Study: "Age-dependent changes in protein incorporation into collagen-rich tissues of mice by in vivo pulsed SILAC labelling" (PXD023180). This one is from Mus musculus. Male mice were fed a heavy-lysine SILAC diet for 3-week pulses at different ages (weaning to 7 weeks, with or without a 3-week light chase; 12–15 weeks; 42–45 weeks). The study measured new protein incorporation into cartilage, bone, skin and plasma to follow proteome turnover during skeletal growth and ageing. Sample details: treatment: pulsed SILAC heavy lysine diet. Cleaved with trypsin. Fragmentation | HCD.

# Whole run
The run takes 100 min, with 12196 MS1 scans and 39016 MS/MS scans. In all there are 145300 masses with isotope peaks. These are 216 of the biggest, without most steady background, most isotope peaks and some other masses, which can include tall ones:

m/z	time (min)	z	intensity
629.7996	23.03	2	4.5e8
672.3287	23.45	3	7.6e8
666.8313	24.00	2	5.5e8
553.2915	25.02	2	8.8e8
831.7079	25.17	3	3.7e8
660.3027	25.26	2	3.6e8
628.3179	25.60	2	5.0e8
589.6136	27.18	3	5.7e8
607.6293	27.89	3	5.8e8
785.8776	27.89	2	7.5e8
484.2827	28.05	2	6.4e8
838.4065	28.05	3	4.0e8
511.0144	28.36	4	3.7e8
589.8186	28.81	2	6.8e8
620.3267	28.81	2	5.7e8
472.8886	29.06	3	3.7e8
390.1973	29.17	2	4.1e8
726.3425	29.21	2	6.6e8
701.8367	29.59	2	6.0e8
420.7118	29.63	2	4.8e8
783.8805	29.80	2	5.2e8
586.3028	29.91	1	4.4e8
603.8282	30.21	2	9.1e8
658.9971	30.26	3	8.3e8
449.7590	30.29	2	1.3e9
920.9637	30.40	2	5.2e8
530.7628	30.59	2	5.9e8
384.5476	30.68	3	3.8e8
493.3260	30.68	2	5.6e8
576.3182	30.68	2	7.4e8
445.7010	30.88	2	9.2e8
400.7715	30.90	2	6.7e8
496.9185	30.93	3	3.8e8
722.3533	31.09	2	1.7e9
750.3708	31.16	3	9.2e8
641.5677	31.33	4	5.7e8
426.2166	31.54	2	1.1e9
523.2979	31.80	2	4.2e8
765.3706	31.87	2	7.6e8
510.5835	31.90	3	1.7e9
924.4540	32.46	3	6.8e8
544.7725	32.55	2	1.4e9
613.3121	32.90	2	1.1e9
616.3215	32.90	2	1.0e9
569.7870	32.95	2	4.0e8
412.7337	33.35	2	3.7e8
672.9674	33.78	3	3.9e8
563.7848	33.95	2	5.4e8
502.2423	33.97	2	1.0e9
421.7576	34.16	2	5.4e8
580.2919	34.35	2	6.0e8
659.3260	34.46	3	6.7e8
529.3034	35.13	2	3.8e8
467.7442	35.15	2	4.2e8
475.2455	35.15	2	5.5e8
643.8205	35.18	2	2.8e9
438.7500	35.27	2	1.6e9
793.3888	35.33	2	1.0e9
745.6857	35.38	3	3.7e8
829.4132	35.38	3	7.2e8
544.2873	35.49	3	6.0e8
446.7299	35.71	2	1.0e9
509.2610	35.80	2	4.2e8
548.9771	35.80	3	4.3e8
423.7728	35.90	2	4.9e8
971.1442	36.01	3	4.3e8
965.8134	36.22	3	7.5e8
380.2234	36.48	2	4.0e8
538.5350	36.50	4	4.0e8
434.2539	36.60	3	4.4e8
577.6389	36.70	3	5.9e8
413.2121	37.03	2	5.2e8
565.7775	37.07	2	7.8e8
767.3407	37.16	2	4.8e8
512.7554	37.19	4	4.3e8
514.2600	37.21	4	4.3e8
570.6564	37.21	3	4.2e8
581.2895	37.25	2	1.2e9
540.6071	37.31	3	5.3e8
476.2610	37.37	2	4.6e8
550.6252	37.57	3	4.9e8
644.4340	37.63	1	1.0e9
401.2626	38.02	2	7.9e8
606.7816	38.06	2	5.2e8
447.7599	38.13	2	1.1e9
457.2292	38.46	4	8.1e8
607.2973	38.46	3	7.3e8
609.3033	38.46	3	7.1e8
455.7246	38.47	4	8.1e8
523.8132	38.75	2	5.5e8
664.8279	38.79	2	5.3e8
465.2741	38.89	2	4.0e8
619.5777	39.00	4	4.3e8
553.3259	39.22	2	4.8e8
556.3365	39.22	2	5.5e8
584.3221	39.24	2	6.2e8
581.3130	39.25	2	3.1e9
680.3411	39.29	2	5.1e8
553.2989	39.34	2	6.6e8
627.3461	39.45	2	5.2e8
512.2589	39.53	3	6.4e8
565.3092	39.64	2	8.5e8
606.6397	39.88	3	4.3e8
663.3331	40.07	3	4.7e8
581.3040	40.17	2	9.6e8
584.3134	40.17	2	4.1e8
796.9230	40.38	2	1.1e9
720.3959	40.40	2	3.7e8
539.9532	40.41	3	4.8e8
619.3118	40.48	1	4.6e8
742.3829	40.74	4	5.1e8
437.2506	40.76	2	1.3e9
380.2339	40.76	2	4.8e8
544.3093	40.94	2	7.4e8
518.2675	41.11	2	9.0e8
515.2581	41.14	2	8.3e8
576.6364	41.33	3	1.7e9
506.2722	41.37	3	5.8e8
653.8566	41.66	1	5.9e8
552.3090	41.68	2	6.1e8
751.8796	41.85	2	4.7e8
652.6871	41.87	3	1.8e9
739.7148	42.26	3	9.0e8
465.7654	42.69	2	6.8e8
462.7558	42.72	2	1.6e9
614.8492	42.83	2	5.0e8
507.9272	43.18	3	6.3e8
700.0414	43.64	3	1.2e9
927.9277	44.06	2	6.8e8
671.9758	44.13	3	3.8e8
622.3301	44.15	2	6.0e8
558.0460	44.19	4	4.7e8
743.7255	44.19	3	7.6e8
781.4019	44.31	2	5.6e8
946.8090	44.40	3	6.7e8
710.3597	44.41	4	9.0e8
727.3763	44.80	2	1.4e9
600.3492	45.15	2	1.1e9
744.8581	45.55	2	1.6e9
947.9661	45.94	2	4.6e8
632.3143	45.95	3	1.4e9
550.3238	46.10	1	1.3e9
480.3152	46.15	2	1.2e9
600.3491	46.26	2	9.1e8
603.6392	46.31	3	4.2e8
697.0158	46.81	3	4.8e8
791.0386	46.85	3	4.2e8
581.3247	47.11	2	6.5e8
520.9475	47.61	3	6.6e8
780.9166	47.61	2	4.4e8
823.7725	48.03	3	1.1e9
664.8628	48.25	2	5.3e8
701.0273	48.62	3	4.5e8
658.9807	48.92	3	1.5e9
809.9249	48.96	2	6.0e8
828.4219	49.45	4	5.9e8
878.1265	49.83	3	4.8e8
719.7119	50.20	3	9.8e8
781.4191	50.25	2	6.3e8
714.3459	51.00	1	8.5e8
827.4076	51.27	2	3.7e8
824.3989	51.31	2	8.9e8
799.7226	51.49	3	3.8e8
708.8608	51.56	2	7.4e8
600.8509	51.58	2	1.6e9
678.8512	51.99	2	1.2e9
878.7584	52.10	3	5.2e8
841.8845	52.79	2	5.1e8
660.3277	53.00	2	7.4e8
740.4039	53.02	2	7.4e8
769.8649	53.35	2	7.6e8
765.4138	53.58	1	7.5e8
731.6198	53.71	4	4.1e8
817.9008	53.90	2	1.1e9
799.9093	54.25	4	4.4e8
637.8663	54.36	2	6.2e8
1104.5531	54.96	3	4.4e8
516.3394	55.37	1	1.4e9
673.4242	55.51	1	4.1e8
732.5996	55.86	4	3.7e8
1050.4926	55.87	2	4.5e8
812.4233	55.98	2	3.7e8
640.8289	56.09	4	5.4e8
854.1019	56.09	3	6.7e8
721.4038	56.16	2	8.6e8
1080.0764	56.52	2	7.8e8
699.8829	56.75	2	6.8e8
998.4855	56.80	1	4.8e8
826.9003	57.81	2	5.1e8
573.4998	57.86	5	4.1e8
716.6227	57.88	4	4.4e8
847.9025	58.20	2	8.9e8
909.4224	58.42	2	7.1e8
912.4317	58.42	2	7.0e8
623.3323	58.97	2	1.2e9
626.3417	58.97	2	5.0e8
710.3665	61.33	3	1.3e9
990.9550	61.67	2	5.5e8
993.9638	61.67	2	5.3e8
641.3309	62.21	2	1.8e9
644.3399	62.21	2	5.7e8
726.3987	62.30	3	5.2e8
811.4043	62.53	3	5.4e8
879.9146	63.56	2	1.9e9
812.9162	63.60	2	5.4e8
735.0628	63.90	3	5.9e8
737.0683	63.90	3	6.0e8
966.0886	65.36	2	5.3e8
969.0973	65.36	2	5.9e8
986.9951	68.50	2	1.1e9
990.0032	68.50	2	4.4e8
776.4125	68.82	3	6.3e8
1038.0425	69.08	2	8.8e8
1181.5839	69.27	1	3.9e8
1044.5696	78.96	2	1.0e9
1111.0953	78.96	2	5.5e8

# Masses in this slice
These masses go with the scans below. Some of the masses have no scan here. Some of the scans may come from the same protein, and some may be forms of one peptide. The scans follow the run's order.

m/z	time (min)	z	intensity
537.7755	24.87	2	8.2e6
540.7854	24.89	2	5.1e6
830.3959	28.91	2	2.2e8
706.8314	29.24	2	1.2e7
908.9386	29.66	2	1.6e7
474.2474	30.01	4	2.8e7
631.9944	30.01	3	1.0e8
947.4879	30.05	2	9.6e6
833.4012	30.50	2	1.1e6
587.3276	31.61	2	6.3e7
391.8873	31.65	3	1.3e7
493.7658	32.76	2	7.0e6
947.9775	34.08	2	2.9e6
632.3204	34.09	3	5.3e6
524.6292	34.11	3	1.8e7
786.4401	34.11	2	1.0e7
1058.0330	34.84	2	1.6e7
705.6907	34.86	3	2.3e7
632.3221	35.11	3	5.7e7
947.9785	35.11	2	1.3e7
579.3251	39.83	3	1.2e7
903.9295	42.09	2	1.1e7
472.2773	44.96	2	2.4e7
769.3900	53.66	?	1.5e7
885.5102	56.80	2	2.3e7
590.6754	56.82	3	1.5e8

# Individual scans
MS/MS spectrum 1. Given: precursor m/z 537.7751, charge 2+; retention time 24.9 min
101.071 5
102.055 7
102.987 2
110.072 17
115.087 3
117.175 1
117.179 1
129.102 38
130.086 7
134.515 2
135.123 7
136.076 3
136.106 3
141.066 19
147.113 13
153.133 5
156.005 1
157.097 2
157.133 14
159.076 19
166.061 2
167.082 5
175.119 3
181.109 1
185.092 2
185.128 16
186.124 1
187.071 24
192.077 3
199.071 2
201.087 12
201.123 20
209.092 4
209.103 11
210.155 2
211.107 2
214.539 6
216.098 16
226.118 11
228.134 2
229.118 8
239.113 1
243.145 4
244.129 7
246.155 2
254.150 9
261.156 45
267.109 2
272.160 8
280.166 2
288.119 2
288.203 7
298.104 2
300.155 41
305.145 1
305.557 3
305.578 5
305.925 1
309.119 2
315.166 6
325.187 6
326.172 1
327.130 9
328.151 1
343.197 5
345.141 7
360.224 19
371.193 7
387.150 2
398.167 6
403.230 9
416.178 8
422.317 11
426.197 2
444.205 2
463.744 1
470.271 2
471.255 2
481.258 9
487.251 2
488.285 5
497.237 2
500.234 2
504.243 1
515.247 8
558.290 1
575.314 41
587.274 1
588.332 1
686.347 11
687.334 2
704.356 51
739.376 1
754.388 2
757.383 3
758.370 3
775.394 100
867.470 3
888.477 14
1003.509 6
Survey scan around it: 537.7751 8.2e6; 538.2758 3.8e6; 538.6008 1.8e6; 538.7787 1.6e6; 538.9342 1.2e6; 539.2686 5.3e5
What it could be: {"ADIAESQVNK": 0.99}
Annotation: 101.071: Q immonium | 102.055: E immonium | 129.102: y1-18 | 130.086: y1-17 | 147.113: y1 | 157.133: int(IA-28) | 159.076: a2 | 185.128: int(IA) | 187.071: b2 | 201.087: int(AE) | 201.123: int(DI-28) | 216.098: int(SQ) | 228.134: int(QV) | 229.118: int(DI) | 243.145: y2-18 | 244.129: y2-17 | 261.156: y2 | 272.160: a3 | 288.119: int(AES) | 300.155: b3 | 315.166: int(SQV) | 327.130: int(ESQ-18) | 343.197: y3-17 | 345.141: int(ESQ) | 360.224: y3 | 371.193: b4 | 416.178: int(AESQ) | 444.205: int(ESQV) | 470.271: y4-18 | 471.255: y4-17 | 488.285: y4 | 500.234: b5 | 558.290: y5-17 | 575.314: y5 | 686.347: y6-18 | 687.334: y6-17 | 704.356: y6 | 757.383: y7-18 | 758.370: y7-17 | 775.394: y7 | 888.477: y8 | 1003.509: y9

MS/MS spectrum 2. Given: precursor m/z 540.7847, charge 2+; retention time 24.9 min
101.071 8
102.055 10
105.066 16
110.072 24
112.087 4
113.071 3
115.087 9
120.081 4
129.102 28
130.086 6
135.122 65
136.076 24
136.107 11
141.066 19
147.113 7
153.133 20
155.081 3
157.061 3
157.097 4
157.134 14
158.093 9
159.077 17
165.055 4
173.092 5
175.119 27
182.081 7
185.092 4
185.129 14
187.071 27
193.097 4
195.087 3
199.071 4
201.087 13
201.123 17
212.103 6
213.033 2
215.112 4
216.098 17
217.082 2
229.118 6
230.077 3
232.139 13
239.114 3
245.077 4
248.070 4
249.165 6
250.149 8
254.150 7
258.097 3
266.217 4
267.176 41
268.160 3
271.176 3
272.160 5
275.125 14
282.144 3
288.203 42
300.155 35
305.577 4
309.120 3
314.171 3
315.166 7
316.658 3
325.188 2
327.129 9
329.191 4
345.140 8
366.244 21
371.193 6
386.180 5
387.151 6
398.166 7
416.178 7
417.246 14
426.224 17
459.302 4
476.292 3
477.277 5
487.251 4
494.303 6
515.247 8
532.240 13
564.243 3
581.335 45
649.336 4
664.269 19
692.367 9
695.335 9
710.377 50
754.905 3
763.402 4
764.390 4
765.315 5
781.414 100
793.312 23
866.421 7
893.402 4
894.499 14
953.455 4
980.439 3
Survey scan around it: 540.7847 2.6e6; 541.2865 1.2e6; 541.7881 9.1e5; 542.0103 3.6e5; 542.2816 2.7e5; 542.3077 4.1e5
Compared with scan 1, the neutral mass is about 6.02 Da heavier. The peaks in common include scan 1's b2, b3 and b4. Moved by the same mass: that scan's y1 to 153.133, y2 to 267.176, y3 to 366.244, y4 to 494.303, y5 to 581.335.
What it could be: {"ADIAESQVNK(+6.02)": 0.99}
Annotation: 101.071: Q immonium | 102.055: E immonium | 135.122: y1-18 | 136.107: y1-17 | 153.133: y1 | 159.077: a2 | 187.071: b2 | 249.165: y2-18 | 250.149: y2-17 | 267.176: y2 | 272.160: a3 | 282.144: b3-18 | 300.155: b3 | 314.171: int(IAE) | 315.166: int(SQV) | 327.129: int(ESQ-18) | 345.140: int(ESQ) | 366.244: y3 | 371.193: b4 | 416.178: int(AESQ) | 476.292: y4-18 | 477.277: y4-17 | 494.303: y4 | 581.335: y5 | 692.367: y6-18 | 710.377: y6 | 763.402: y7-18 | 764.390: y7-17 | 781.414: y7 | 894.499: y8

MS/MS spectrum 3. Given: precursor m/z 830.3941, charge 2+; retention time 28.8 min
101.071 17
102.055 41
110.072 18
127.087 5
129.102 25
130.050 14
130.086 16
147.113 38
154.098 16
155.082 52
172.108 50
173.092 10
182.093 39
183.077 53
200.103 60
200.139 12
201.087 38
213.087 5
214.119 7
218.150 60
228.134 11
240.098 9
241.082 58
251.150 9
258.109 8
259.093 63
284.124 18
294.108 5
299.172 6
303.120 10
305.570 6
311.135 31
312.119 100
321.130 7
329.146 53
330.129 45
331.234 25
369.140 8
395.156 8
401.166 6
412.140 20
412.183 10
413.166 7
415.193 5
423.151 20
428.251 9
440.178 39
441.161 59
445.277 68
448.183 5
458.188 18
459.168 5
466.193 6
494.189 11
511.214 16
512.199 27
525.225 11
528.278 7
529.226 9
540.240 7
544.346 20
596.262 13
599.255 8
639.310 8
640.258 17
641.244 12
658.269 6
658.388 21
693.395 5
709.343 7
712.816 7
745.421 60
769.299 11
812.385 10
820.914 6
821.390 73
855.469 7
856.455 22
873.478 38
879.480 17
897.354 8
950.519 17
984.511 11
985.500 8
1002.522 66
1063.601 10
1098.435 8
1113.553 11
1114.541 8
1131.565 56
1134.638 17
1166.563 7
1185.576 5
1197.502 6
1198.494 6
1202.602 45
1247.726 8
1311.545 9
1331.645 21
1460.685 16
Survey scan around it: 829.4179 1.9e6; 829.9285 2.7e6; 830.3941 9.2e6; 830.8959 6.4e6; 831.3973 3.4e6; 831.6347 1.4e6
What it could be: {"QAEEAEEQSNVNLAK": 0.99}
Annotation: 101.071: a1 | 102.055: E immonium | 129.102: y1-18 | 130.086: y1-17 | 147.113: y1 | 172.108: a2 | 173.092: int(AE-28) | 182.093: b2-18 | 183.077: b2-17 | 200.103: b2 | 200.139: y2-18 | 201.087: int(AE) | 214.119: int(NV) | 218.150: y2 | 228.134: int(NL) | 240.098: int(EQ-18) | 241.082: int(EE-18) | 258.109: int(EQ) | 259.093: int(EE) | 299.172: int(NLA) | 311.135: b3-18 | 312.119: b3-17 | 329.146: b3 | 330.129: int(AEE) | 331.234: y3 | 401.166: int(AEEA) | 415.193: int(SNVN) | 428.251: y4-17 | 440.178: b4-18 | 441.161: b4-17 | 445.277: y4 | 458.188: b4 | 511.214: b5-18 | 512.199: b5-17 | 529.226: b5 | 544.346: y5 | 640.258: b6-18 | 641.244: b6-17 | 658.269: b6 | 658.388: y6 | 745.421: y7 | 769.299: b7-18 | 821.390: prec-18(2+) | 855.469: y8-18 | 856.455: y8-17 | 873.478: y8 | 897.354: b8-18 | 984.511: y9-18 | 985.500: y9-17 | 1002.522: y9 | 1098.435: b10-18 | 1113.553: y10-18 | 1114.541: y10-17 | 1131.565: y10 | 1185.576: y11-17 | 1197.502: b11-18 | 1198.494: b11-17 | 1202.602: y11 | 1311.545: b12-18 | 1331.645: y12 | 1460.685: y13

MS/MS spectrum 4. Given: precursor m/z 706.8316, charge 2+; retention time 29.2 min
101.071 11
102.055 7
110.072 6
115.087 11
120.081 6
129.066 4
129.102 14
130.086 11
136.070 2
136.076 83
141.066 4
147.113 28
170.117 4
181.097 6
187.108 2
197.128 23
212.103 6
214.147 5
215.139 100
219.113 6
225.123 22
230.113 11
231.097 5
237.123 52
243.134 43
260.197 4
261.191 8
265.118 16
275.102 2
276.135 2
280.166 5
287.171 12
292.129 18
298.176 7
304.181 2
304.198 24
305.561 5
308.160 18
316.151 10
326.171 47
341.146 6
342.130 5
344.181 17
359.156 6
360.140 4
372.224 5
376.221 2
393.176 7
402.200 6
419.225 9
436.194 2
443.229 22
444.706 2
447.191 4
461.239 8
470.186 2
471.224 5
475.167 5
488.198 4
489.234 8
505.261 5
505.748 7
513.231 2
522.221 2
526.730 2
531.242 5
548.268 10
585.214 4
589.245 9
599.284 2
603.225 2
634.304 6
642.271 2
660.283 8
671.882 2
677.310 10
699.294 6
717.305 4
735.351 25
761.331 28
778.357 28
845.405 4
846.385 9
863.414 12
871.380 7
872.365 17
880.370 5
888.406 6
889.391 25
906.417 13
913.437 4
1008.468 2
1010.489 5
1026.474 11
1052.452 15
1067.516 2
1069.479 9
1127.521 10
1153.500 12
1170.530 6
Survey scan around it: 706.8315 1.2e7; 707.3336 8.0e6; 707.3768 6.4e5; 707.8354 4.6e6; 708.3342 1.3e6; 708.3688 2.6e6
What it could be: {"ELTYQTEEDR(+0.98)K": 0.90}
Annotation: 101.071: Q immonium | 102.055: a1 | 129.102: y1-18 | 130.086: y1-17 | 136.076: Y immonium | 147.113: y1 | 212.103: int(QT-18) | 215.139: a2 | 225.123: b2-18 | 230.113: int(QT) | 231.097: int(TE) | 237.123: int(TY-28) | 243.134: b2 | 265.118: int(TY) | 287.171: y2-17 | 292.129: int(YQ) | 304.198: y2 | 326.171: b3-18 | 341.146: int(QTE-18) | 342.130: int(TEE-18) | 344.181: b3 | 359.156: int(QTE) | 360.140: int(TEE) | 393.176: int(TYQ) | 402.200: y3-17 | 419.225: y3 | 444.706: y7-18(2+) | 475.167: int(TEED) | 488.198: int(QTEE) | 489.234: b4-18 | 522.221: int(YQTE) | 526.730: y8-17(2+) | 531.242: y4-17 | 548.268: y4 | 660.283: y5-17 | 677.310: y5 | 761.331: y6-17 | 778.357: y6 | 888.406: y7-18 | 889.391: y7-17 | 906.417: y7 | 1052.452: y8-17 | 1069.479: y8 | 1153.500: y9-17 | 1170.530: y9

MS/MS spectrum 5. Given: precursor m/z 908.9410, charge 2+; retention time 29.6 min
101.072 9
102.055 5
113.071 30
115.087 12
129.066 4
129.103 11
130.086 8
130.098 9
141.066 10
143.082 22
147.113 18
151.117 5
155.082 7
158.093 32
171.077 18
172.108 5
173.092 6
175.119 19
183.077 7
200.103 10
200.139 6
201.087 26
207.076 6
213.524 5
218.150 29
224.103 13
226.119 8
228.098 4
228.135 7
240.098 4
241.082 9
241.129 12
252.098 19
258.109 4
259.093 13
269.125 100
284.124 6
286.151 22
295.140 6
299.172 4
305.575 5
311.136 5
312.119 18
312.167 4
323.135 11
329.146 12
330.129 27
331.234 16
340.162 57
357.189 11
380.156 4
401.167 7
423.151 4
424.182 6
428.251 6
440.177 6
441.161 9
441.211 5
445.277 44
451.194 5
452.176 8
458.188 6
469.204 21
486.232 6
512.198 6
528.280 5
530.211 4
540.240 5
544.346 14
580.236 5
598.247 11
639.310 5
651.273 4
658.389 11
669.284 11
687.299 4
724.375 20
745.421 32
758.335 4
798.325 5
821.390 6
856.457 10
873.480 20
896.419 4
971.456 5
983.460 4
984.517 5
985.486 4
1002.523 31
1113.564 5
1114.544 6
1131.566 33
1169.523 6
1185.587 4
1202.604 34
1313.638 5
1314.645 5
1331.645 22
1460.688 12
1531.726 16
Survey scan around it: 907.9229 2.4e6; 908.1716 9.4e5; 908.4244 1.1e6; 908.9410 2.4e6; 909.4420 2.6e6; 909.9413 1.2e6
Against scan 3, the neutral mass is about 157.09 Da heavier. Shared peaks include that scan's y6, y7, y8, y9, y10, y11, y12 and y13. Moved by the same mass: scan 3's b2 to 357.189 (b3 here), b3 to 486.232 (b4 here).
What it could be: {"R(+0.98)QAEEAEEQSNVNLAK": 0.90}
Annotation: 101.072: Q immonium | 102.055: E immonium | 129.103: y1-18 | 130.086: y1-17 | 130.098: a1 | 147.113: y1 | 172.108: int(QA-28) | 173.092: int(AE-28) | 183.077: int(AE-18) | 200.103: int(QA) | 200.139: y2-18 | 201.087: int(AE) | 218.150: y2 | 228.135: int(NL) | 240.098: int(EQ-18) | 241.082: int(EE-18) | 258.109: int(EQ) | 259.093: int(EE) | 269.125: b2-17 | 286.151: b2 | 299.172: int(NLA) | 311.136: int(QAE-18) | 312.119: int(AEE-18) | 329.146: int(QAE) | 330.129: int(AEE) | 331.234: y3 | 340.162: b3-17 | 357.189: b3 | 401.167: int(AEEA) | 428.251: y4-17 | 445.277: y4 | 458.188: int(QAEE) | 469.204: b4-17 | 486.232: b4 | 544.346: y5 | 598.247: b5-17 | 658.389: y6 | 669.284: b6-17 | 745.421: y7 | 798.325: b7-17 | 821.390: y15-18(2+) | 856.457: y8-17 | 873.480: y8 | 984.517: y9-18 | 1002.523: y9 | 1113.564: y10-18 | 1114.544: y10-17 | 1131.566: y10 | 1185.587: y11-17 | 1202.604: y11 | 1313.638: y12-18 | 1314.645: y12-18+i | 1331.645: y12 | 1460.688: y13 | 1531.726: y14

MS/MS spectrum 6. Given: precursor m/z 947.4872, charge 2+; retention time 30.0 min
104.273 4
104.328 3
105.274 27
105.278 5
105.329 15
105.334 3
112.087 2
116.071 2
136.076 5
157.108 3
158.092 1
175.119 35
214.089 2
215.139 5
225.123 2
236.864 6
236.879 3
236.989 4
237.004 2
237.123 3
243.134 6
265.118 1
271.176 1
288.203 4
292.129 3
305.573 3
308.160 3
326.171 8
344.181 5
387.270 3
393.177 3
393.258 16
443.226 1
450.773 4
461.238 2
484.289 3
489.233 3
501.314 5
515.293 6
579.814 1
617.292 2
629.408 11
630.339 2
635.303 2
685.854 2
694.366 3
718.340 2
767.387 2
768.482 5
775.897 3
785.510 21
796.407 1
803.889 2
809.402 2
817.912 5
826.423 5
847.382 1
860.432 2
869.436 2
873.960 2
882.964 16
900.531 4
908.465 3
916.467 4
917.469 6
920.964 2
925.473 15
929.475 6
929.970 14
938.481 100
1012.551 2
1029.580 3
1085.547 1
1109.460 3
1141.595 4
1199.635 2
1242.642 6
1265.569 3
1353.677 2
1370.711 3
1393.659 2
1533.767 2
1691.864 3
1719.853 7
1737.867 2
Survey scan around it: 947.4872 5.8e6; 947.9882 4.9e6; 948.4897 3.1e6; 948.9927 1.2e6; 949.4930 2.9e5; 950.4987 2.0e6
Compared with scan 4, this peptide measures about 481.31 Da heavier. Recurring here: scan 4's b2 and b3. Moved by the same mass: scan 4's y2 to 785.510 (y6 here), y3 to 900.531 (y7 here), y4 to 1029.580 (y8 here).
What it could be: {"ELTYQTEEDRKNVLR": 0.99}
Annotation: 112.087: R-17 immonium | 136.076: Y immonium | 157.108: y1-18 | 158.092: y1-17 | 175.119: y1 | 215.139: a2 | 225.123: b2-18 | 237.123: int(TY-28) | 243.134: b2 | 265.118: int(TY) | 271.176: y2-17 | 288.203: y2 | 292.129: int(YQ) | 326.171: b3-18 | 344.181: b3 | 387.270: y3 | 393.177: int(TYQ) | 450.773: y7(2+) | 484.289: y4-17 | 489.233: b4-18 | 501.314: y4 | 515.293: y8(2+) | 579.814: y9(2+) | 617.292: b5-18 | 629.408: y5 | 630.339: y10(2+) | 635.303: b5 | 685.854: y11-17(2+) | 694.366: y11(2+) | 718.340: b6-18 | 767.387: y12-17(2+) | 768.482: y6-17 | 775.897: y12(2+) | 785.510: y6 | 803.889: b13(2+) | 817.912: y13-17(2+) | 826.423: y13(2+) | 847.382: b7-18 | 860.432: b14(2+) | 873.960: y14-18(2+) | 882.964: y14(2+) | 900.531: y7 | 938.481: prec-18(2+) | 1012.551: y8-17 | 1029.580: y8 | 1109.460: b9 | 1141.595: y9-17 | 1242.642: y10-17 | 1265.569: b10 | 1370.711: y11-17 | 1393.659: b11 | 1533.767: y12-17 | 1691.864: a14 | 1719.853: b14

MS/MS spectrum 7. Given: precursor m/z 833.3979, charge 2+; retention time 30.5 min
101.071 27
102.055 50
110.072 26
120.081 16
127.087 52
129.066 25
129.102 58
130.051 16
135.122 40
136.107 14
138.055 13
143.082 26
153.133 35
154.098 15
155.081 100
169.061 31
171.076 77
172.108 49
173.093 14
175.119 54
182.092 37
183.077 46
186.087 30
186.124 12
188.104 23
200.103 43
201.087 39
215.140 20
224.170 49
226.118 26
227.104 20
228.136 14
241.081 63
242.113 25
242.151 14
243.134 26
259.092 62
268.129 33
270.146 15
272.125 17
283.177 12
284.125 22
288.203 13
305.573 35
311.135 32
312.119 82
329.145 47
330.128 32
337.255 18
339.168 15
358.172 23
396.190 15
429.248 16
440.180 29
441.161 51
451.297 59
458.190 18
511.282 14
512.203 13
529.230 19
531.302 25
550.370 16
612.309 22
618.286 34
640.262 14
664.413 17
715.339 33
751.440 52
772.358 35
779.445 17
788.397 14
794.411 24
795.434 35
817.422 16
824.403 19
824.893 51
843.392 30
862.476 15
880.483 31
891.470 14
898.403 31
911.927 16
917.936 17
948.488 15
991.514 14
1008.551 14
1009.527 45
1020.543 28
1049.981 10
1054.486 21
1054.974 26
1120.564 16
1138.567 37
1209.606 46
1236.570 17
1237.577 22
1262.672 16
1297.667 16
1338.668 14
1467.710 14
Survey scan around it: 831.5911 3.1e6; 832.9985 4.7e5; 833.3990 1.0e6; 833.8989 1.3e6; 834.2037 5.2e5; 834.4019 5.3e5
Against scan 3, the neutral mass is about 6.01 Da heavier. Shared peaks include that scan's b2, b3, b4 and b5. Moved by the same mass: that scan's y7 to 751.440, y9 to 1008.551.
What it could be: {"QAEEAEEQSNVNLAK(+6.02)": 0.85, "other": 0.15}
Annotation: 101.071: a1 | 102.055: E immonium | 135.122: y1-18 | 136.107: y1-17 | 153.133: y1 | 172.108: a2 | 182.092: b2-18 | 183.077: b2-17 | 200.103: b2 | 224.170: y2 | 311.135: b3-18 | 312.119: b3-17 | 329.145: b3 | 330.128: int(AEE) | 337.255: y3 | 440.180: b4-18 | 441.161: b4-17 | 451.297: y4 | 458.190: b4 | 512.203: b5-17 | 529.230: b5 | 550.370: y5 | 640.262: b6-18 | 664.413: y6 | 751.440: y7 | 824.403: prec-18(2+) | 824.893: prec-17(2+) | 862.476: y8-17 | 991.514: y9-17 | 1008.551: y9 | 1120.564: y10-17

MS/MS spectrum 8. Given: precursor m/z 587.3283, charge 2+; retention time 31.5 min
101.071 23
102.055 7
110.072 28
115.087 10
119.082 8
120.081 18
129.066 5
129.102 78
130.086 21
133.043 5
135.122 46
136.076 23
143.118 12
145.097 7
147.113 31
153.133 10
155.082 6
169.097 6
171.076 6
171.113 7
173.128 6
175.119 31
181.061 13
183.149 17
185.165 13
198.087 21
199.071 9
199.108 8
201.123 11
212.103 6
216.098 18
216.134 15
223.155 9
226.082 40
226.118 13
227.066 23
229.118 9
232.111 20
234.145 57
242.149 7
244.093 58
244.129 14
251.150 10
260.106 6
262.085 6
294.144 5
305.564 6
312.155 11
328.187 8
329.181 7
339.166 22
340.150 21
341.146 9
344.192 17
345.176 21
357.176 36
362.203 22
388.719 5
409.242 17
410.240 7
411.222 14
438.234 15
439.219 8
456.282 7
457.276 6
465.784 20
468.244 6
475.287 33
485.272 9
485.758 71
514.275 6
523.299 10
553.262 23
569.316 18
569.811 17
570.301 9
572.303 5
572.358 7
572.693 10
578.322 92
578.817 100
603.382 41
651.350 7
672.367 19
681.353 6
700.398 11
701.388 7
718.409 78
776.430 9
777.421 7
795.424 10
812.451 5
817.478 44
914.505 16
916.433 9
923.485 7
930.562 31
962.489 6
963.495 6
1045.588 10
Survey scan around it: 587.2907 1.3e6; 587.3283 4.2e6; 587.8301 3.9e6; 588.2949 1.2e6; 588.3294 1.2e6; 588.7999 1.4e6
What it could be: {"QDLVDKLQSK": 0.99}
Annotation: 101.071: a1 | 129.102: y1-18 | 130.086: y1-17 | 147.113: y1 | 201.123: int(DL-28) | 216.098: a2 | 216.134: y2-18 | 226.082: b2-18 | 227.066: b2-17 | 229.118: int(DL) | 234.145: y2 | 242.149: int(LQ) | 244.093: b2 | 244.129: int(DK) | 328.187: int(DLV) | 329.181: a3 | 339.166: b3-18 | 340.150: b3-17 | 344.192: y3-18 | 345.176: y3-17 | 357.176: b3 | 362.203: y3 | 409.242: y7(2+) | 438.234: b4-18 | 439.219: b4-17 | 456.282: int(LVDK) | 457.276: y4-18 | 465.784: y8(2+) | 475.287: y4 | 485.272: int(DKLQ) | 514.275: b9(2+) | 523.299: y9(2+) | 553.262: b5-18 | 578.322: prec-18(2+) | 578.817: prec-17(2+) | 603.382: y5 | 681.353: b6-18 | 700.398: y6-18 | 701.388: y6-17 | 718.409: y6 | 795.424: b7-17 | 812.451: b7 | 817.478: y7 | 923.485: b8-17 | 930.562: y8 | 1045.588: y9

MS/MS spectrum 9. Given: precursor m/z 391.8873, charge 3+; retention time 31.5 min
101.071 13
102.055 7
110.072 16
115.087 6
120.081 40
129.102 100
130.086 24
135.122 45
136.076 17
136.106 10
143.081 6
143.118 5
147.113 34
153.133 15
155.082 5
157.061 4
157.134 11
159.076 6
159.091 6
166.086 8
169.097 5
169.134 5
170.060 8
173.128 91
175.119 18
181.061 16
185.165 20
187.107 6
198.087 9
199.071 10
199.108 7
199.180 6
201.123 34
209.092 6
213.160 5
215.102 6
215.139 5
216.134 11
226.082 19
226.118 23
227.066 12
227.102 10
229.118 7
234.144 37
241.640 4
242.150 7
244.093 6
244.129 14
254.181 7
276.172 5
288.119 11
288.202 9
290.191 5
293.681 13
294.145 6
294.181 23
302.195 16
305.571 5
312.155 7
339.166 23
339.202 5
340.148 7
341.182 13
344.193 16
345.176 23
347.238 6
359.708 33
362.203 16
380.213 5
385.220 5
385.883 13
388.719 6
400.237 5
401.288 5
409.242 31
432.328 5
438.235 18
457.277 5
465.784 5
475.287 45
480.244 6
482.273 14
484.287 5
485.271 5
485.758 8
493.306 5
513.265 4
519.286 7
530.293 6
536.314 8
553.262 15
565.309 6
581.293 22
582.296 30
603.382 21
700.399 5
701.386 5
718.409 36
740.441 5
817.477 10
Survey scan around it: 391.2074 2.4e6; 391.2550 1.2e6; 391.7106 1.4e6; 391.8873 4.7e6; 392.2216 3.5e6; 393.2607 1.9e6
Same neutral mass as scan 8, at another charge and at about the same time. The peaks in common include that scan's y2, y3, y4, y5, y6, y7, y7(2+) and y8(2+).
What it could be: {"QDLVDKLQSK": 0.99}
Annotation: 101.071: a1 | 129.102: y1-18 | 130.086: y1-17 | 147.113: y1 | 216.134: y2-18 | 226.082: b2-18 | 227.066: b2-17 | 234.144: y2 | 244.093: b2 | 293.681: y5-17(2+) | 302.195: y5(2+) | 339.166: b3-18 | 340.148: b3-17 | 341.182: b6-18(2+) | 344.193: y3-18 | 345.176: y3-17 | 359.708: y6(2+) | 362.203: y3 | 385.883: prec-18(3+) | 400.237: y7-18(2+) | 409.242: y7(2+) | 438.235: b4-18 | 457.277: y4-18 | 465.784: y8(2+) | 475.287: y4 | 485.271: int(DKLQ) | 553.262: b5-18 | 603.382: y5 | 700.399: y6-18 | 701.386: y6-17 | 718.409: y6 | 817.477: y7

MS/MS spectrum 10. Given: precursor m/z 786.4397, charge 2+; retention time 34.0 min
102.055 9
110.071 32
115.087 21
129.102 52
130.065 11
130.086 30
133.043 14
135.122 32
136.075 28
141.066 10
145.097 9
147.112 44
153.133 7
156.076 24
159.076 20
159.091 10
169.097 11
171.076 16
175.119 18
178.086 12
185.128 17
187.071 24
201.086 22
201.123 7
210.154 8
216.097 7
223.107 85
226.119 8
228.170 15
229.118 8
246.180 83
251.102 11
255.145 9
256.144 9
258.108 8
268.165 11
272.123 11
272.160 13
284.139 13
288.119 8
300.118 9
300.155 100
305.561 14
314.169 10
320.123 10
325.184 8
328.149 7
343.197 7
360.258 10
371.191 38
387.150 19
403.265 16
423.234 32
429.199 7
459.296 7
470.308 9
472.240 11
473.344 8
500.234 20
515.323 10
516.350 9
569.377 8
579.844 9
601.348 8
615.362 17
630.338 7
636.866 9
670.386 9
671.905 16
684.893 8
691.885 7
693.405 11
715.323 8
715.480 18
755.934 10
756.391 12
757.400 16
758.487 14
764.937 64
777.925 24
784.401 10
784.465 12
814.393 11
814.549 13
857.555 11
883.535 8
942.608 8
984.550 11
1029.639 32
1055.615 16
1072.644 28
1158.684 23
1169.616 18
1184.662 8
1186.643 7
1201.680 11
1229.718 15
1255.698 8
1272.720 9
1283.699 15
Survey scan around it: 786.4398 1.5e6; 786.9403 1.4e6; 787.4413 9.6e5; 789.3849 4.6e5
Relative to scan 1, this peptide measures about 497.33 Da heavier. Recurring here: scan 1's b2, b3, b4, b5 and y1. Moved by the same mass: scan 1's y2 to 758.487 (y6 here), y3 to 857.555 (y7 here), y5 to 1072.644 (y9 here), y6 to 1201.680 (y10 here), y7 to 1272.720 (y11 here).
What it could be: {"ADIAESQVNKLR(+0.98)VK": 0.90}
Annotation: 102.055: E immonium | 129.102: y1-18 | 130.086: y1-17 | 147.112: y1 | 159.076: a2 | 187.071: b2 | 228.170: y2-18 | 246.180: y2 | 272.160: a3 | 288.119: int(AES) | 300.155: b3 | 314.169: int(IAE) | 343.197: a4 | 371.191: b4 | 403.265: y3 | 429.199: int(DIAE) | 472.240: a5 | 500.234: b5 | 516.350: y4 | 601.348: y10(2+) | 636.866: y11(2+) | 684.893: y12-17(2+) | 693.405: y12(2+) | 715.323: b7 | 758.487: y6 | 777.925: prec-17(2+) | 814.393: b8 | 857.555: y7 | 1055.615: y9-17 | 1072.644: y9 | 1169.616: b11 | 1184.662: y10-17 | 1201.680: y10 | 1255.698: y11-17 | 1272.720: y11

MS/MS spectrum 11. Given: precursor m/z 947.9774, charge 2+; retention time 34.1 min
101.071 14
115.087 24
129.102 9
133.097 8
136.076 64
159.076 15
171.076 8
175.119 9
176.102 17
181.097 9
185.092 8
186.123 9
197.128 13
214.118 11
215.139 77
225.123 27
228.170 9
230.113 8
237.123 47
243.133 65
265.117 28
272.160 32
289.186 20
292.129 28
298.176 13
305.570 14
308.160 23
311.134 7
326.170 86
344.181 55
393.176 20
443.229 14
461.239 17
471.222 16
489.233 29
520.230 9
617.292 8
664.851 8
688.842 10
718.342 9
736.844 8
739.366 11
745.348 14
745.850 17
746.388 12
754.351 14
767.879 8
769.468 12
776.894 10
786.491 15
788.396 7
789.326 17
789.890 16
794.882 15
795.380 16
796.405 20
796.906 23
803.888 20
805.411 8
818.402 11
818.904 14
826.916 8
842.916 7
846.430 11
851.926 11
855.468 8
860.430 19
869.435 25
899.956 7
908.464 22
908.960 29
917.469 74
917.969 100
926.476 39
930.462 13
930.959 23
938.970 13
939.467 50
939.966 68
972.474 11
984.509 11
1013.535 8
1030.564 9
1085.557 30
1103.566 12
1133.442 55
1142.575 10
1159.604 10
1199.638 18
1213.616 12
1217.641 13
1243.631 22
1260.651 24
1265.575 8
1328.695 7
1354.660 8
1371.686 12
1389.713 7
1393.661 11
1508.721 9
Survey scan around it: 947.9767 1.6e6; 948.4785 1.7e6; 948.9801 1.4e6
Relative to scan 6, this peptide measures about 0.98 Da heavier. Shared peaks include that scan's b2, b3, b11, b13(2+) and b14(2+). Moved by the same mass, divided by the ion's charge: that scan's y1 to 176.102, y2 to 289.186, y6 to 786.491, y8 to 1030.564, y13(2+) to 826.916.
What it could be: {"ELTYQTEEDRKNVLR(+0.98)": 0.90}
Annotation: 101.071: Q immonium | 136.076: Y immonium | 159.076: y1-17 | 176.102: y1 | 186.123: int(NV-28) | 214.118: int(NV) | 215.139: a2 | 225.123: b2-18 | 230.113: int(QT) | 237.123: int(TY-28) | 243.133: b2 | 265.117: int(TY) | 272.160: y2-17 | 289.186: y2 | 292.129: int(YQ) | 326.170: b3-18 | 344.181: b3 | 393.176: int(TYQ) | 489.233: b4-18 | 617.292: b5-18 | 718.342: b6-18 | 745.348: b12-18(2+) | 745.850: b12-18(2+)+i | 754.351: b12(2+) | 767.879: y12-17(2+) | 769.468: y6-17 | 786.491: y6 | 794.882: b13-18(2+) | 795.380: b13-17(2+) | 803.888: b13(2+) | 818.402: y13-17(2+) | 818.904: y13-17(2+)+i | 826.916: y13(2+) | 860.430: b14(2+) | 938.970: prec-18(2+) | 939.467: prec-17(2+) | 939.966: prec-17(2+)+i | 1013.535: y8-17 | 1030.564: y8 | 1142.575: y9-17 | 1159.604: y9 | 1243.631: y10-17 | 1260.651: y10 | 1371.686: y11-17 | 1393.661: b11

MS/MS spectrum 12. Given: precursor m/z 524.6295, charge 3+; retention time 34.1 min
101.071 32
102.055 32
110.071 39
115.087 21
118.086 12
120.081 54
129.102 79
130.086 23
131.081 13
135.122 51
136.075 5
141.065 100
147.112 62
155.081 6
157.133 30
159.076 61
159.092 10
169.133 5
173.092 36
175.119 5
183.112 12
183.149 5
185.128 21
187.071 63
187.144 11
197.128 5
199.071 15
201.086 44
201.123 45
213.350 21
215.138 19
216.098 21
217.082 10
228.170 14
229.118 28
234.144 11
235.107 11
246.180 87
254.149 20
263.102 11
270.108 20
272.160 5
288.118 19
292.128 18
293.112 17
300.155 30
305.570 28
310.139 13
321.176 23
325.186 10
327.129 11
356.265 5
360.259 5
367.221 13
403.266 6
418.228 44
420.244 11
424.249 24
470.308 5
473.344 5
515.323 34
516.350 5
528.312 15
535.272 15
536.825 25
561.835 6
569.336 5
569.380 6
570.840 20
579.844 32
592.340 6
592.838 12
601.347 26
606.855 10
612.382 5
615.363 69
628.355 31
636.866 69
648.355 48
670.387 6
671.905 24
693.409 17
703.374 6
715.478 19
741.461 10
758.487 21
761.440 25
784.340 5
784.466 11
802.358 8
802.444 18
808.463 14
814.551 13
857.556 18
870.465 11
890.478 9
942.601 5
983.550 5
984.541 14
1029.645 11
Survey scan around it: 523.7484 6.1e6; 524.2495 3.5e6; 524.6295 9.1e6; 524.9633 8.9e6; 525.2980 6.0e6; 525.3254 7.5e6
Same neutral mass as scan 10, at another charge and at about the same time. The peaks in common include that scan's y2, y3, y4, y6, y7, y10(2+), y11(2+) and y12(2+).
What it could be: {"ADIAESQVNKLR(+0.98)VK": 0.90}
Annotation: 101.071: Q immonium | 102.055: E immonium | 129.102: y1-18 | 130.086: y1-17 | 147.112: y1 | 159.076: a2 | 187.071: b2 | 228.170: y2-18 | 246.180: y2 | 270.108: int(AES-18) | 272.160: a3 | 288.118: int(AES) | 300.155: b3 | 403.266: y3 | 516.350: y4 | 528.312: y9-17(2+) | 536.825: y9(2+) | 592.340: y10-18(2+) | 592.838: y10-17(2+) | 601.347: y10(2+) | 628.355: y11-17(2+) | 636.866: y11(2+) | 693.409: y12(2+) | 741.461: y6-17 | 758.487: y6 | 857.556: y7

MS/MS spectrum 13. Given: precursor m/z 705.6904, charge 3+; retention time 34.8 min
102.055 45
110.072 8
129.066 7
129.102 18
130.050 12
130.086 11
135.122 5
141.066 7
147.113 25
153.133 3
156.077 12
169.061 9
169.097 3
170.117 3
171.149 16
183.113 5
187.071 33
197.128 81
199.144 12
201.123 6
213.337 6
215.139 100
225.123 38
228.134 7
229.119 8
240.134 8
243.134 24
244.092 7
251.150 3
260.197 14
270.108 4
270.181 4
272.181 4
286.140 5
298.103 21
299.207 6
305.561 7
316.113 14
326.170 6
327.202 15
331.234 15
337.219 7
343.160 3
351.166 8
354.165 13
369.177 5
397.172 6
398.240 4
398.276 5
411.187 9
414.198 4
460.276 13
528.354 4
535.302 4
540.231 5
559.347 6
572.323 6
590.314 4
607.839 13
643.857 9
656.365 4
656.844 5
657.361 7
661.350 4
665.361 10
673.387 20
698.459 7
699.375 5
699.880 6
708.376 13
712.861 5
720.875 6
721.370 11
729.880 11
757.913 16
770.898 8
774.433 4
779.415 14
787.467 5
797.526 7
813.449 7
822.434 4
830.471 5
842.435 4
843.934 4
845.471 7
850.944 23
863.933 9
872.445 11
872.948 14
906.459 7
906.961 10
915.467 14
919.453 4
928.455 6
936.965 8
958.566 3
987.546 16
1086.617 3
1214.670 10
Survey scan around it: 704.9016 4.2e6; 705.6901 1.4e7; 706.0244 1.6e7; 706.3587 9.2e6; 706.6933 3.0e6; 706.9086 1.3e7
What it could be: {"ELEGEVENEQKR(+0.98)NVEAIK": 0.90}
Annotation: 102.055: a1 | 129.102: y1-18 | 130.086: y1-17 | 147.113: y1 | 169.061: int(EG-18) | 187.071: int(EG) | 201.123: int(EV-28) | 215.139: a2 | 225.123: b2-18 | 229.119: int(EV) | 243.134: b2 | 244.092: int(EN) | 260.197: y2 | 286.140: int(GEV) | 298.103: int(EGE-18) | 316.113: int(EGE) | 331.234: y3 | 343.160: int(VEN) | 354.165: b3-18 | 411.187: b4-18 | 414.198: int(NVEA) | 460.276: y4 | 535.302: y9-17(2+) | 540.231: b5-18 | 559.347: y5 | 656.365: y6-17 | 656.844: y11-17(2+) | 665.361: y11(2+) | 673.387: y6 | 720.875: y12-18(2+) | 721.370: y12-17(2+) | 729.880: y12(2+) | 770.898: y13-17(2+) | 779.415: y13(2+) | 813.449: y7-17 | 830.471: y7 | 843.934: y14(2+) | 863.933: y15-17(2+) | 872.445: y15(2+) | 872.948: y15(2+)+i | 936.965: y16(2+) | 958.566: y8 | 1086.617: y9

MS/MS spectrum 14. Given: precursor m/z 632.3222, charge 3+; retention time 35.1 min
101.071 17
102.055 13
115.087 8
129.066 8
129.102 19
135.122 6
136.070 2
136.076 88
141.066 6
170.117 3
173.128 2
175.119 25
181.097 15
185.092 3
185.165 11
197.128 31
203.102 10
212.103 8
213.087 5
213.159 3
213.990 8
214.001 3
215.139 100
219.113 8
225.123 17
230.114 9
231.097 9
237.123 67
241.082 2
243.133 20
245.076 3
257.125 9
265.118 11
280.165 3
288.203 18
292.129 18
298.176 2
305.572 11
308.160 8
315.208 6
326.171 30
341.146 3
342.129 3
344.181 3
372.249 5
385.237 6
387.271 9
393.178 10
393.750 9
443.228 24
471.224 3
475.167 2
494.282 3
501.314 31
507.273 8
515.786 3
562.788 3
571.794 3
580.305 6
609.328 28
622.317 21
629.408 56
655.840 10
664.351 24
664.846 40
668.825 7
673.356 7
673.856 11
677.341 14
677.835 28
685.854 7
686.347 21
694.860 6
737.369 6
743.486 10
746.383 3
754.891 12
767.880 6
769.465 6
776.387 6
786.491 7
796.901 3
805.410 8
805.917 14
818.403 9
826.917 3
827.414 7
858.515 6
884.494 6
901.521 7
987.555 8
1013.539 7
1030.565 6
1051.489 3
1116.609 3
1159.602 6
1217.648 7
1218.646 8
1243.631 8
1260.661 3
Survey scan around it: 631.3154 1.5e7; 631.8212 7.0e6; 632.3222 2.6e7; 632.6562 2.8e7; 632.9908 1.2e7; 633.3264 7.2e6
The same neutral mass as scan 11, at another charge. A modification may sit on another residue here, which would move the fragments between the two sites. The peaks in common include that scan's b2, b3, y6, y8, y9, y10 and y13(2+).
What it could be: {"ELTYQTEEDR(+0.98)KNVLR": 0.90}
Annotation: 101.071: Q immonium | 102.055: a1 | 136.076: Y immonium | 175.119: y1 | 185.165: int(VL-28) | 203.102: int(TE-28) | 212.103: int(QT-18) | 213.087: int(TE-18) | 213.159: int(VL) | 215.139: a2 | 225.123: b2-18 | 230.114: int(QT) | 231.097: int(TE) | 237.123: int(TY-28) | 243.133: b2 | 245.076: int(ED) | 265.118: int(TY) | 288.203: y2 | 292.129: int(YQ) | 315.208: y5(2+) | 326.171: b3-18 | 344.181: b3 | 385.237: y6-17(2+) | 387.271: y3 | 393.178: int(TYQ) | 393.750: y6(2+) | 475.167: int(TEED) | 501.314: y4 | 507.273: y8-17(2+) | 515.786: y8(2+) | 571.794: y9-17(2+) | 580.305: y9(2+) | 622.317: y10-17(2+) | 629.408: y5 | 685.854: y11-18(2+) | 686.347: y11-17(2+) | 694.860: y11(2+) | 767.880: y12-17(2+) | 769.465: y6-17 | 776.387: y12(2+) | 786.491: y6 | 818.403: y13-17(2+) | 826.917: y13(2+) | 884.494: y7-17 | 901.521: y7 | 1013.539: y8-17 | 1030.565: y8 | 1159.602: y9 | 1243.631: y10-17 | 1260.661: y10

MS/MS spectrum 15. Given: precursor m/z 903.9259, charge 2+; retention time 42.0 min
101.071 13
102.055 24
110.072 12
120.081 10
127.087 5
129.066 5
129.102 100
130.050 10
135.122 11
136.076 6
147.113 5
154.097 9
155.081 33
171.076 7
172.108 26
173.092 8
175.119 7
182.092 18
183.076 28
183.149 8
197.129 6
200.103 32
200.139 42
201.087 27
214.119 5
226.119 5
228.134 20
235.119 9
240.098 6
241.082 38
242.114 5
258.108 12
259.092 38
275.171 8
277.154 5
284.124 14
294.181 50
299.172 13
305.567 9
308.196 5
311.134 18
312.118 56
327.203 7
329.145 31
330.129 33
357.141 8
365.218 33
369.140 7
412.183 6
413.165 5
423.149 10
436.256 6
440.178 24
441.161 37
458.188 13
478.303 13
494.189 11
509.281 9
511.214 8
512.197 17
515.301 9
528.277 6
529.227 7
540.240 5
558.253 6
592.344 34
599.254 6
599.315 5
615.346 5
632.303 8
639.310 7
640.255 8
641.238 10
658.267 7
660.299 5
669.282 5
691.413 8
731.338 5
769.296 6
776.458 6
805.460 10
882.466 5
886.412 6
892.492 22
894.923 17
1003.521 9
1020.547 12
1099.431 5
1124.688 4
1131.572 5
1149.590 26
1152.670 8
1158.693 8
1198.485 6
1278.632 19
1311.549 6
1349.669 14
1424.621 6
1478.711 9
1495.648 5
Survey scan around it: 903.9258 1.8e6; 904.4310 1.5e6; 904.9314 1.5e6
Relative to scan 3, this peptide measures about 147.06 Da heavier. Recurring here: that scan's b2, b3, b4, b5 and b6. Moved by the same mass: that scan's y1 to 294.181 (y2 here), y2 to 365.218 (y3 here), y3 to 478.303 (y4 here), y4 to 592.344 (y5 here), y5 to 691.413 (y6 here).
What it could be: {"QAEEAEEQSNVNLAKF": 0.99}
Annotation: 101.071: a1 | 102.055: E immonium | 120.081: F immonium | 172.108: a2 | 173.092: int(AE-28) | 182.092: b2-18 | 183.076: b2-17 | 200.103: b2 | 200.139: int(AK) | 201.087: int(AE) | 214.119: int(NV) | 228.134: int(NL) | 240.098: int(EQ-18) | 241.082: int(EE-18) | 258.108: int(EQ) | 259.092: int(EE) | 277.154: y2-17 | 294.181: y2 | 299.172: int(NLA) | 311.134: b3-18 | 312.118: b3-17 | 327.203: int(VNL) | 329.145: b3 | 330.129: int(AEE) | 365.218: y3 | 440.178: b4-18 | 441.161: b4-17 | 458.188: b4 | 478.303: y4 | 511.214: b5-18 | 512.197: b5-17 | 529.227: b5 | 592.344: y5 | 640.255: b6-18 | 641.238: b6-17 | 658.267: b6 | 691.413: y6 | 769.296: b7-18 | 805.460: y7 | 892.492: y8 | 894.923: prec-18(2+) | 1003.521: y9-17 | 1020.547: y9 | 1131.572: y10-18 | 1149.590: y10 | 1198.485: b11-17 | 1278.632: y11 | 1311.549: b12-18 | 1349.669: y12 | 1424.621: b13-18 | 1478.711: y13

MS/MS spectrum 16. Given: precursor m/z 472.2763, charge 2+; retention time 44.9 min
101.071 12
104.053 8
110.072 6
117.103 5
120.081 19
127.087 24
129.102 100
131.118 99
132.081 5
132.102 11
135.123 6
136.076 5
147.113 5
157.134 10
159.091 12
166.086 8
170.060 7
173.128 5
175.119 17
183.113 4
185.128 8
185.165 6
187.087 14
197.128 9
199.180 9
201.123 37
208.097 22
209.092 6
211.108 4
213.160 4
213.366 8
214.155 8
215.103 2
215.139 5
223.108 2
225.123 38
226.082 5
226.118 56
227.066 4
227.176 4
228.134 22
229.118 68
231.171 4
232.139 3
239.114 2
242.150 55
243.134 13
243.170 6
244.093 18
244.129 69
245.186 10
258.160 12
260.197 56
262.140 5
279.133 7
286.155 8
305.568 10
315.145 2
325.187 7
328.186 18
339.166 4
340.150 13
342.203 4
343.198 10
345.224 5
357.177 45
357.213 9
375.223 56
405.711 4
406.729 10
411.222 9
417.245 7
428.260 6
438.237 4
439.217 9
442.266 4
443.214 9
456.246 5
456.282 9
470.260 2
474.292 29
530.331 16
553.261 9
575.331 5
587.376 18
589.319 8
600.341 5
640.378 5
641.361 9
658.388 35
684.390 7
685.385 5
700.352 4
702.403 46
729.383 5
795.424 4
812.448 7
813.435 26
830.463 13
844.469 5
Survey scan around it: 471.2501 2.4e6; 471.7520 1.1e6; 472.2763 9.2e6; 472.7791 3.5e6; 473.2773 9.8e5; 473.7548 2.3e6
What it could be: {"LQDLVDKL": 0.99}
Annotation: 101.071: Q immonium | 132.102: y1 | 214.155: a2 | 225.123: b2-17 | 242.150: b2 | 243.170: y2-17 | 260.197: y2 | 328.186: int(DLV) | 339.166: b3-18 | 340.150: b3-17 | 343.198: int(VDK) | 357.177: b3 | 357.213: y3-18 | 375.223: y3 | 406.729: b7(2+) | 442.266: a4 | 443.214: int(DLVD) | 456.246: int(QDLV) | 456.282: y4-18 | 470.260: b4 | 474.292: y4 | 587.376: y5 | 684.390: y6-18 | 702.403: y6 | 795.424: b7-17 | 812.448: b7 | 813.435: y7-17 | 830.463: y7

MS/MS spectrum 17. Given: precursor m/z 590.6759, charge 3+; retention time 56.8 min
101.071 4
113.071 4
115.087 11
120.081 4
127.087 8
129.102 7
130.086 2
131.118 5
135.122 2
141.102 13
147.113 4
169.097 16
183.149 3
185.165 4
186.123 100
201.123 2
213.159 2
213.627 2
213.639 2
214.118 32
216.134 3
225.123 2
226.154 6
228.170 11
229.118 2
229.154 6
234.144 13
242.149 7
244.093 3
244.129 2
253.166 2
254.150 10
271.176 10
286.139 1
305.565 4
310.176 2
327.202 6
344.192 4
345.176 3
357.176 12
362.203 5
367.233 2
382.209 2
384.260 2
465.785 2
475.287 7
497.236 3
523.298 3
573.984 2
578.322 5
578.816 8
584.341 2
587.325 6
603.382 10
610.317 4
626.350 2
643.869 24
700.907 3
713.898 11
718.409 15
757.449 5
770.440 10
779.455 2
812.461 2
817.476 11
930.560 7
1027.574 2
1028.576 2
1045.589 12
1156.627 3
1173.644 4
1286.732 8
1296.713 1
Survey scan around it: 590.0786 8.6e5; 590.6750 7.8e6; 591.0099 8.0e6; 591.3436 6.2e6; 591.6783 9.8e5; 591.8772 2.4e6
Against scan 8, this peptide measures about 596.36 Da heavier. The peaks in common include scan 8's y4, y5, y6, y7, y8, y8(2+), y9 and y9(2+). Moved by the same mass, divided by the ion's charge: that scan's b9(2+) to 812.461 (b14(2+) here).
What it could be: {"NVLR(+0.98)LQDLVDKLQSK": 0.90}
Annotation: 101.071: Q immonium | 129.102: y1-18 | 130.086: y1-17 | 147.113: y1 | 185.165: int(VL-28) | 186.123: a2 | 201.123: int(DL-28) | 213.159: int(VL) | 214.118: b2 | 216.134: y2-18 | 229.118: int(DL) | 234.144: y2 | 242.149: int(LQ) | 244.093: int(QD) | 244.129: int(DK) | 271.176: int(LR(+0.98)) | 310.176: b3-17 | 327.202: b3 | 344.192: y3-18 | 345.176: y3-17 | 357.176: int(LQD) | 362.203: y3 | 384.260: int(LR(+0.98)L) | 465.785: y8(2+) | 475.287: y4 | 523.298: y9(2+) | 578.322: y10-18(2+) | 578.816: y10-17(2+) | 587.325: y10(2+) | 603.382: y5 | 643.869: y11(2+) | 713.898: y12-17(2+) | 718.409: y6 | 770.440: y13-17(2+) | 812.461: b14(2+) | 817.476: y7 | 930.560: y8 | 1027.574: y9-18 | 1028.576: y9-18+i | 1045.589: y9 | 1156.627: y10-17 | 1173.644: y10 | 1286.732: y11

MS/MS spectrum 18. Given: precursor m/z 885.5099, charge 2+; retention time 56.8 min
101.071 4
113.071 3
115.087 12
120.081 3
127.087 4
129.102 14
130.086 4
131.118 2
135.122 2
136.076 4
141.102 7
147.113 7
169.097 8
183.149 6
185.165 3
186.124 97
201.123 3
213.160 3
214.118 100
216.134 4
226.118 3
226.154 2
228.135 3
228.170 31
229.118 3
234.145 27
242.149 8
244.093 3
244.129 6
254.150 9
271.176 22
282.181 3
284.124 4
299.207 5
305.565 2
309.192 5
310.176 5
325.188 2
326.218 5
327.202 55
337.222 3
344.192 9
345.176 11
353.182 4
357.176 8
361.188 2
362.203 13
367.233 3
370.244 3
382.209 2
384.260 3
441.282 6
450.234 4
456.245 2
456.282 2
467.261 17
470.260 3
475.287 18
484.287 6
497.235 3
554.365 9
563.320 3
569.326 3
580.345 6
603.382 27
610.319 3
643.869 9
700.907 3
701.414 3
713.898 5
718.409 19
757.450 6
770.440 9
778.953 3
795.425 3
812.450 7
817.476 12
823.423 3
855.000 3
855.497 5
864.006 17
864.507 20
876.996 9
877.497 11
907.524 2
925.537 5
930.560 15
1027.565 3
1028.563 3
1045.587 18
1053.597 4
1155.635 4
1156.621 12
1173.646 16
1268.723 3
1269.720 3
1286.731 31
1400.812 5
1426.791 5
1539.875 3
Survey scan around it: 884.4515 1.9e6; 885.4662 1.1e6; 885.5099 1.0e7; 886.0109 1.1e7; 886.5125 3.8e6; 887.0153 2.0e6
The same neutral mass as scan 17, at another charge and at about the same time. Recurring here: that scan's y5, y6, y7, y8, y9, y10, y11 and y11(2+).
What it could be: {"NVLR(+0.98)LQDLVDKLQSK": 0.90}
Annotation: 101.071: Q immonium | 129.102: y1-18 | 130.086: y1-17 | 147.113: y1 | 185.165: int(VL-28) | 186.124: a2 | 201.123: int(DL-28) | 213.160: int(VL) | 214.118: b2 | 216.134: y2-18 | 229.118: int(DL) | 234.145: y2 | 242.149: int(LQ) | 244.093: int(QD) | 244.129: int(DK) | 271.176: int(LR(+0.98)) | 299.207: a3 | 309.192: b3-18 | 310.176: b3-17 | 327.202: b3 | 344.192: y3-18 | 345.176: y3-17 | 357.176: int(LQD) | 362.203: y3 | 370.244: int(VLR(+0.98)) | 384.260: int(LR(+0.98)L) | 456.245: int(QDLV) | 456.282: int(LVDK) | 467.261: b4-17 | 470.260: int(LQDL) | 475.287: y4 | 484.287: b4 | 580.345: b5-17 | 603.382: y5 | 643.869: y11(2+) | 713.898: y12-17(2+) | 718.409: y6 | 770.440: y13-17(2+) | 778.953: y13(2+) | 812.450: b14(2+) | 817.476: y7 | 823.423: b7-17 | 876.996: prec-17(2+) | 877.497: prec-17(2+)+i | 930.560: y8 | 1028.563: y9-17 | 1045.587: y9 | 1155.635: y10-18 | 1156.621: y10-17 | 1173.646: y10 | 1268.723: y11-18 | 1269.720: y11-18+i | 1286.731: y11 | 1426.791: y12-17 | 1539.875: y13-17

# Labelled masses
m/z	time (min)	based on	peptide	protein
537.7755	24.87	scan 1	ADIAESQVNK	Myh1 (or a close relative)
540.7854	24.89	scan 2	ADIAESQVNK(+6.02)	Myh1 (or a close relative)
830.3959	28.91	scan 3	QAEEAEEQSNVNLAK	Myh1 (or a close relative)
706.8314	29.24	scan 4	ELTYQTEEDR(+0.98)K	Myh1 (or a close relative)
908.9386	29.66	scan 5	R(+0.98)QAEEAEEQSNVNLAK	Myh1 (or a close relative)
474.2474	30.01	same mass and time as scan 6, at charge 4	ELTYQTEEDRKNVLR	Myh1 (or a close relative)
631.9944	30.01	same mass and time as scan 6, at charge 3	ELTYQTEEDRKNVLR	Myh1 (or a close relative)
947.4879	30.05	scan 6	ELTYQTEEDRKNVLR	Myh1 (or a close relative)
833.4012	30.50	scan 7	QAEEAEEQSNVNLAK(+6.02)	Myh1 (or a close relative)
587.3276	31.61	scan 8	QDLVDKLQSK	Myh1 (or a close relative)
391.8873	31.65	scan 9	QDLVDKLQSK	Myh1 (or a close relative)
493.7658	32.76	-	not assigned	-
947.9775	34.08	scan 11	ELTYQTEEDRKNVLR(+0.98)	Myh1 (or a close relative)
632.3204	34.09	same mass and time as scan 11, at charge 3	ELTYQTEEDRKNVLR(+0.98)	Myh1 (or a close relative)
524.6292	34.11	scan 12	ADIAESQVNKLR(+0.98)VK	Myh1 (or a close relative)
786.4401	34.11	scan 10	ADIAESQVNKLR(+0.98)VK	Myh1 (or a close relative)
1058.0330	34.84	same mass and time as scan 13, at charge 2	ELEGEVENEQKR(+0.98)NVEAIK	Myh1
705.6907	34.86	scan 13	ELEGEVENEQKR(+0.98)NVEAIK	Myh1
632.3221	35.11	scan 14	ELTYQTEEDR(+0.98)KNVLR	Myh1 (or a close relative)
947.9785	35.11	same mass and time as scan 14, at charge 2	ELTYQTEEDR(+0.98)KNVLR	Myh1 (or a close relative)
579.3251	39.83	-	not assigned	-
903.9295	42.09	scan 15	QAEEAEEQSNVNLAKF	Myh1 (or a close relative)
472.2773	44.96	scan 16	LQDLVDKL	Myh1 (or a close relative)
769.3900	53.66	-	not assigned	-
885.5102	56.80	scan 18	NVLR(+0.98)LQDLVDKLQSK	Myh1
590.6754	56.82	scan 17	NVLR(+0.98)LQDLVDKLQSK	Myh1

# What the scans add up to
- Scans 1, 2, 3, 4, 5, 6, 7, 8, 9, 10, 11, 12, 13, 14, 15, 16, 17 and 18: 11 peptides of Myosin-1 (Myh1, Q5SX40). These scans cover residues 1828-1845, 1856-1881, 1887-1903 and 1917-1930 of its 1942 residues. 9 of the peptides could also come from a close relative.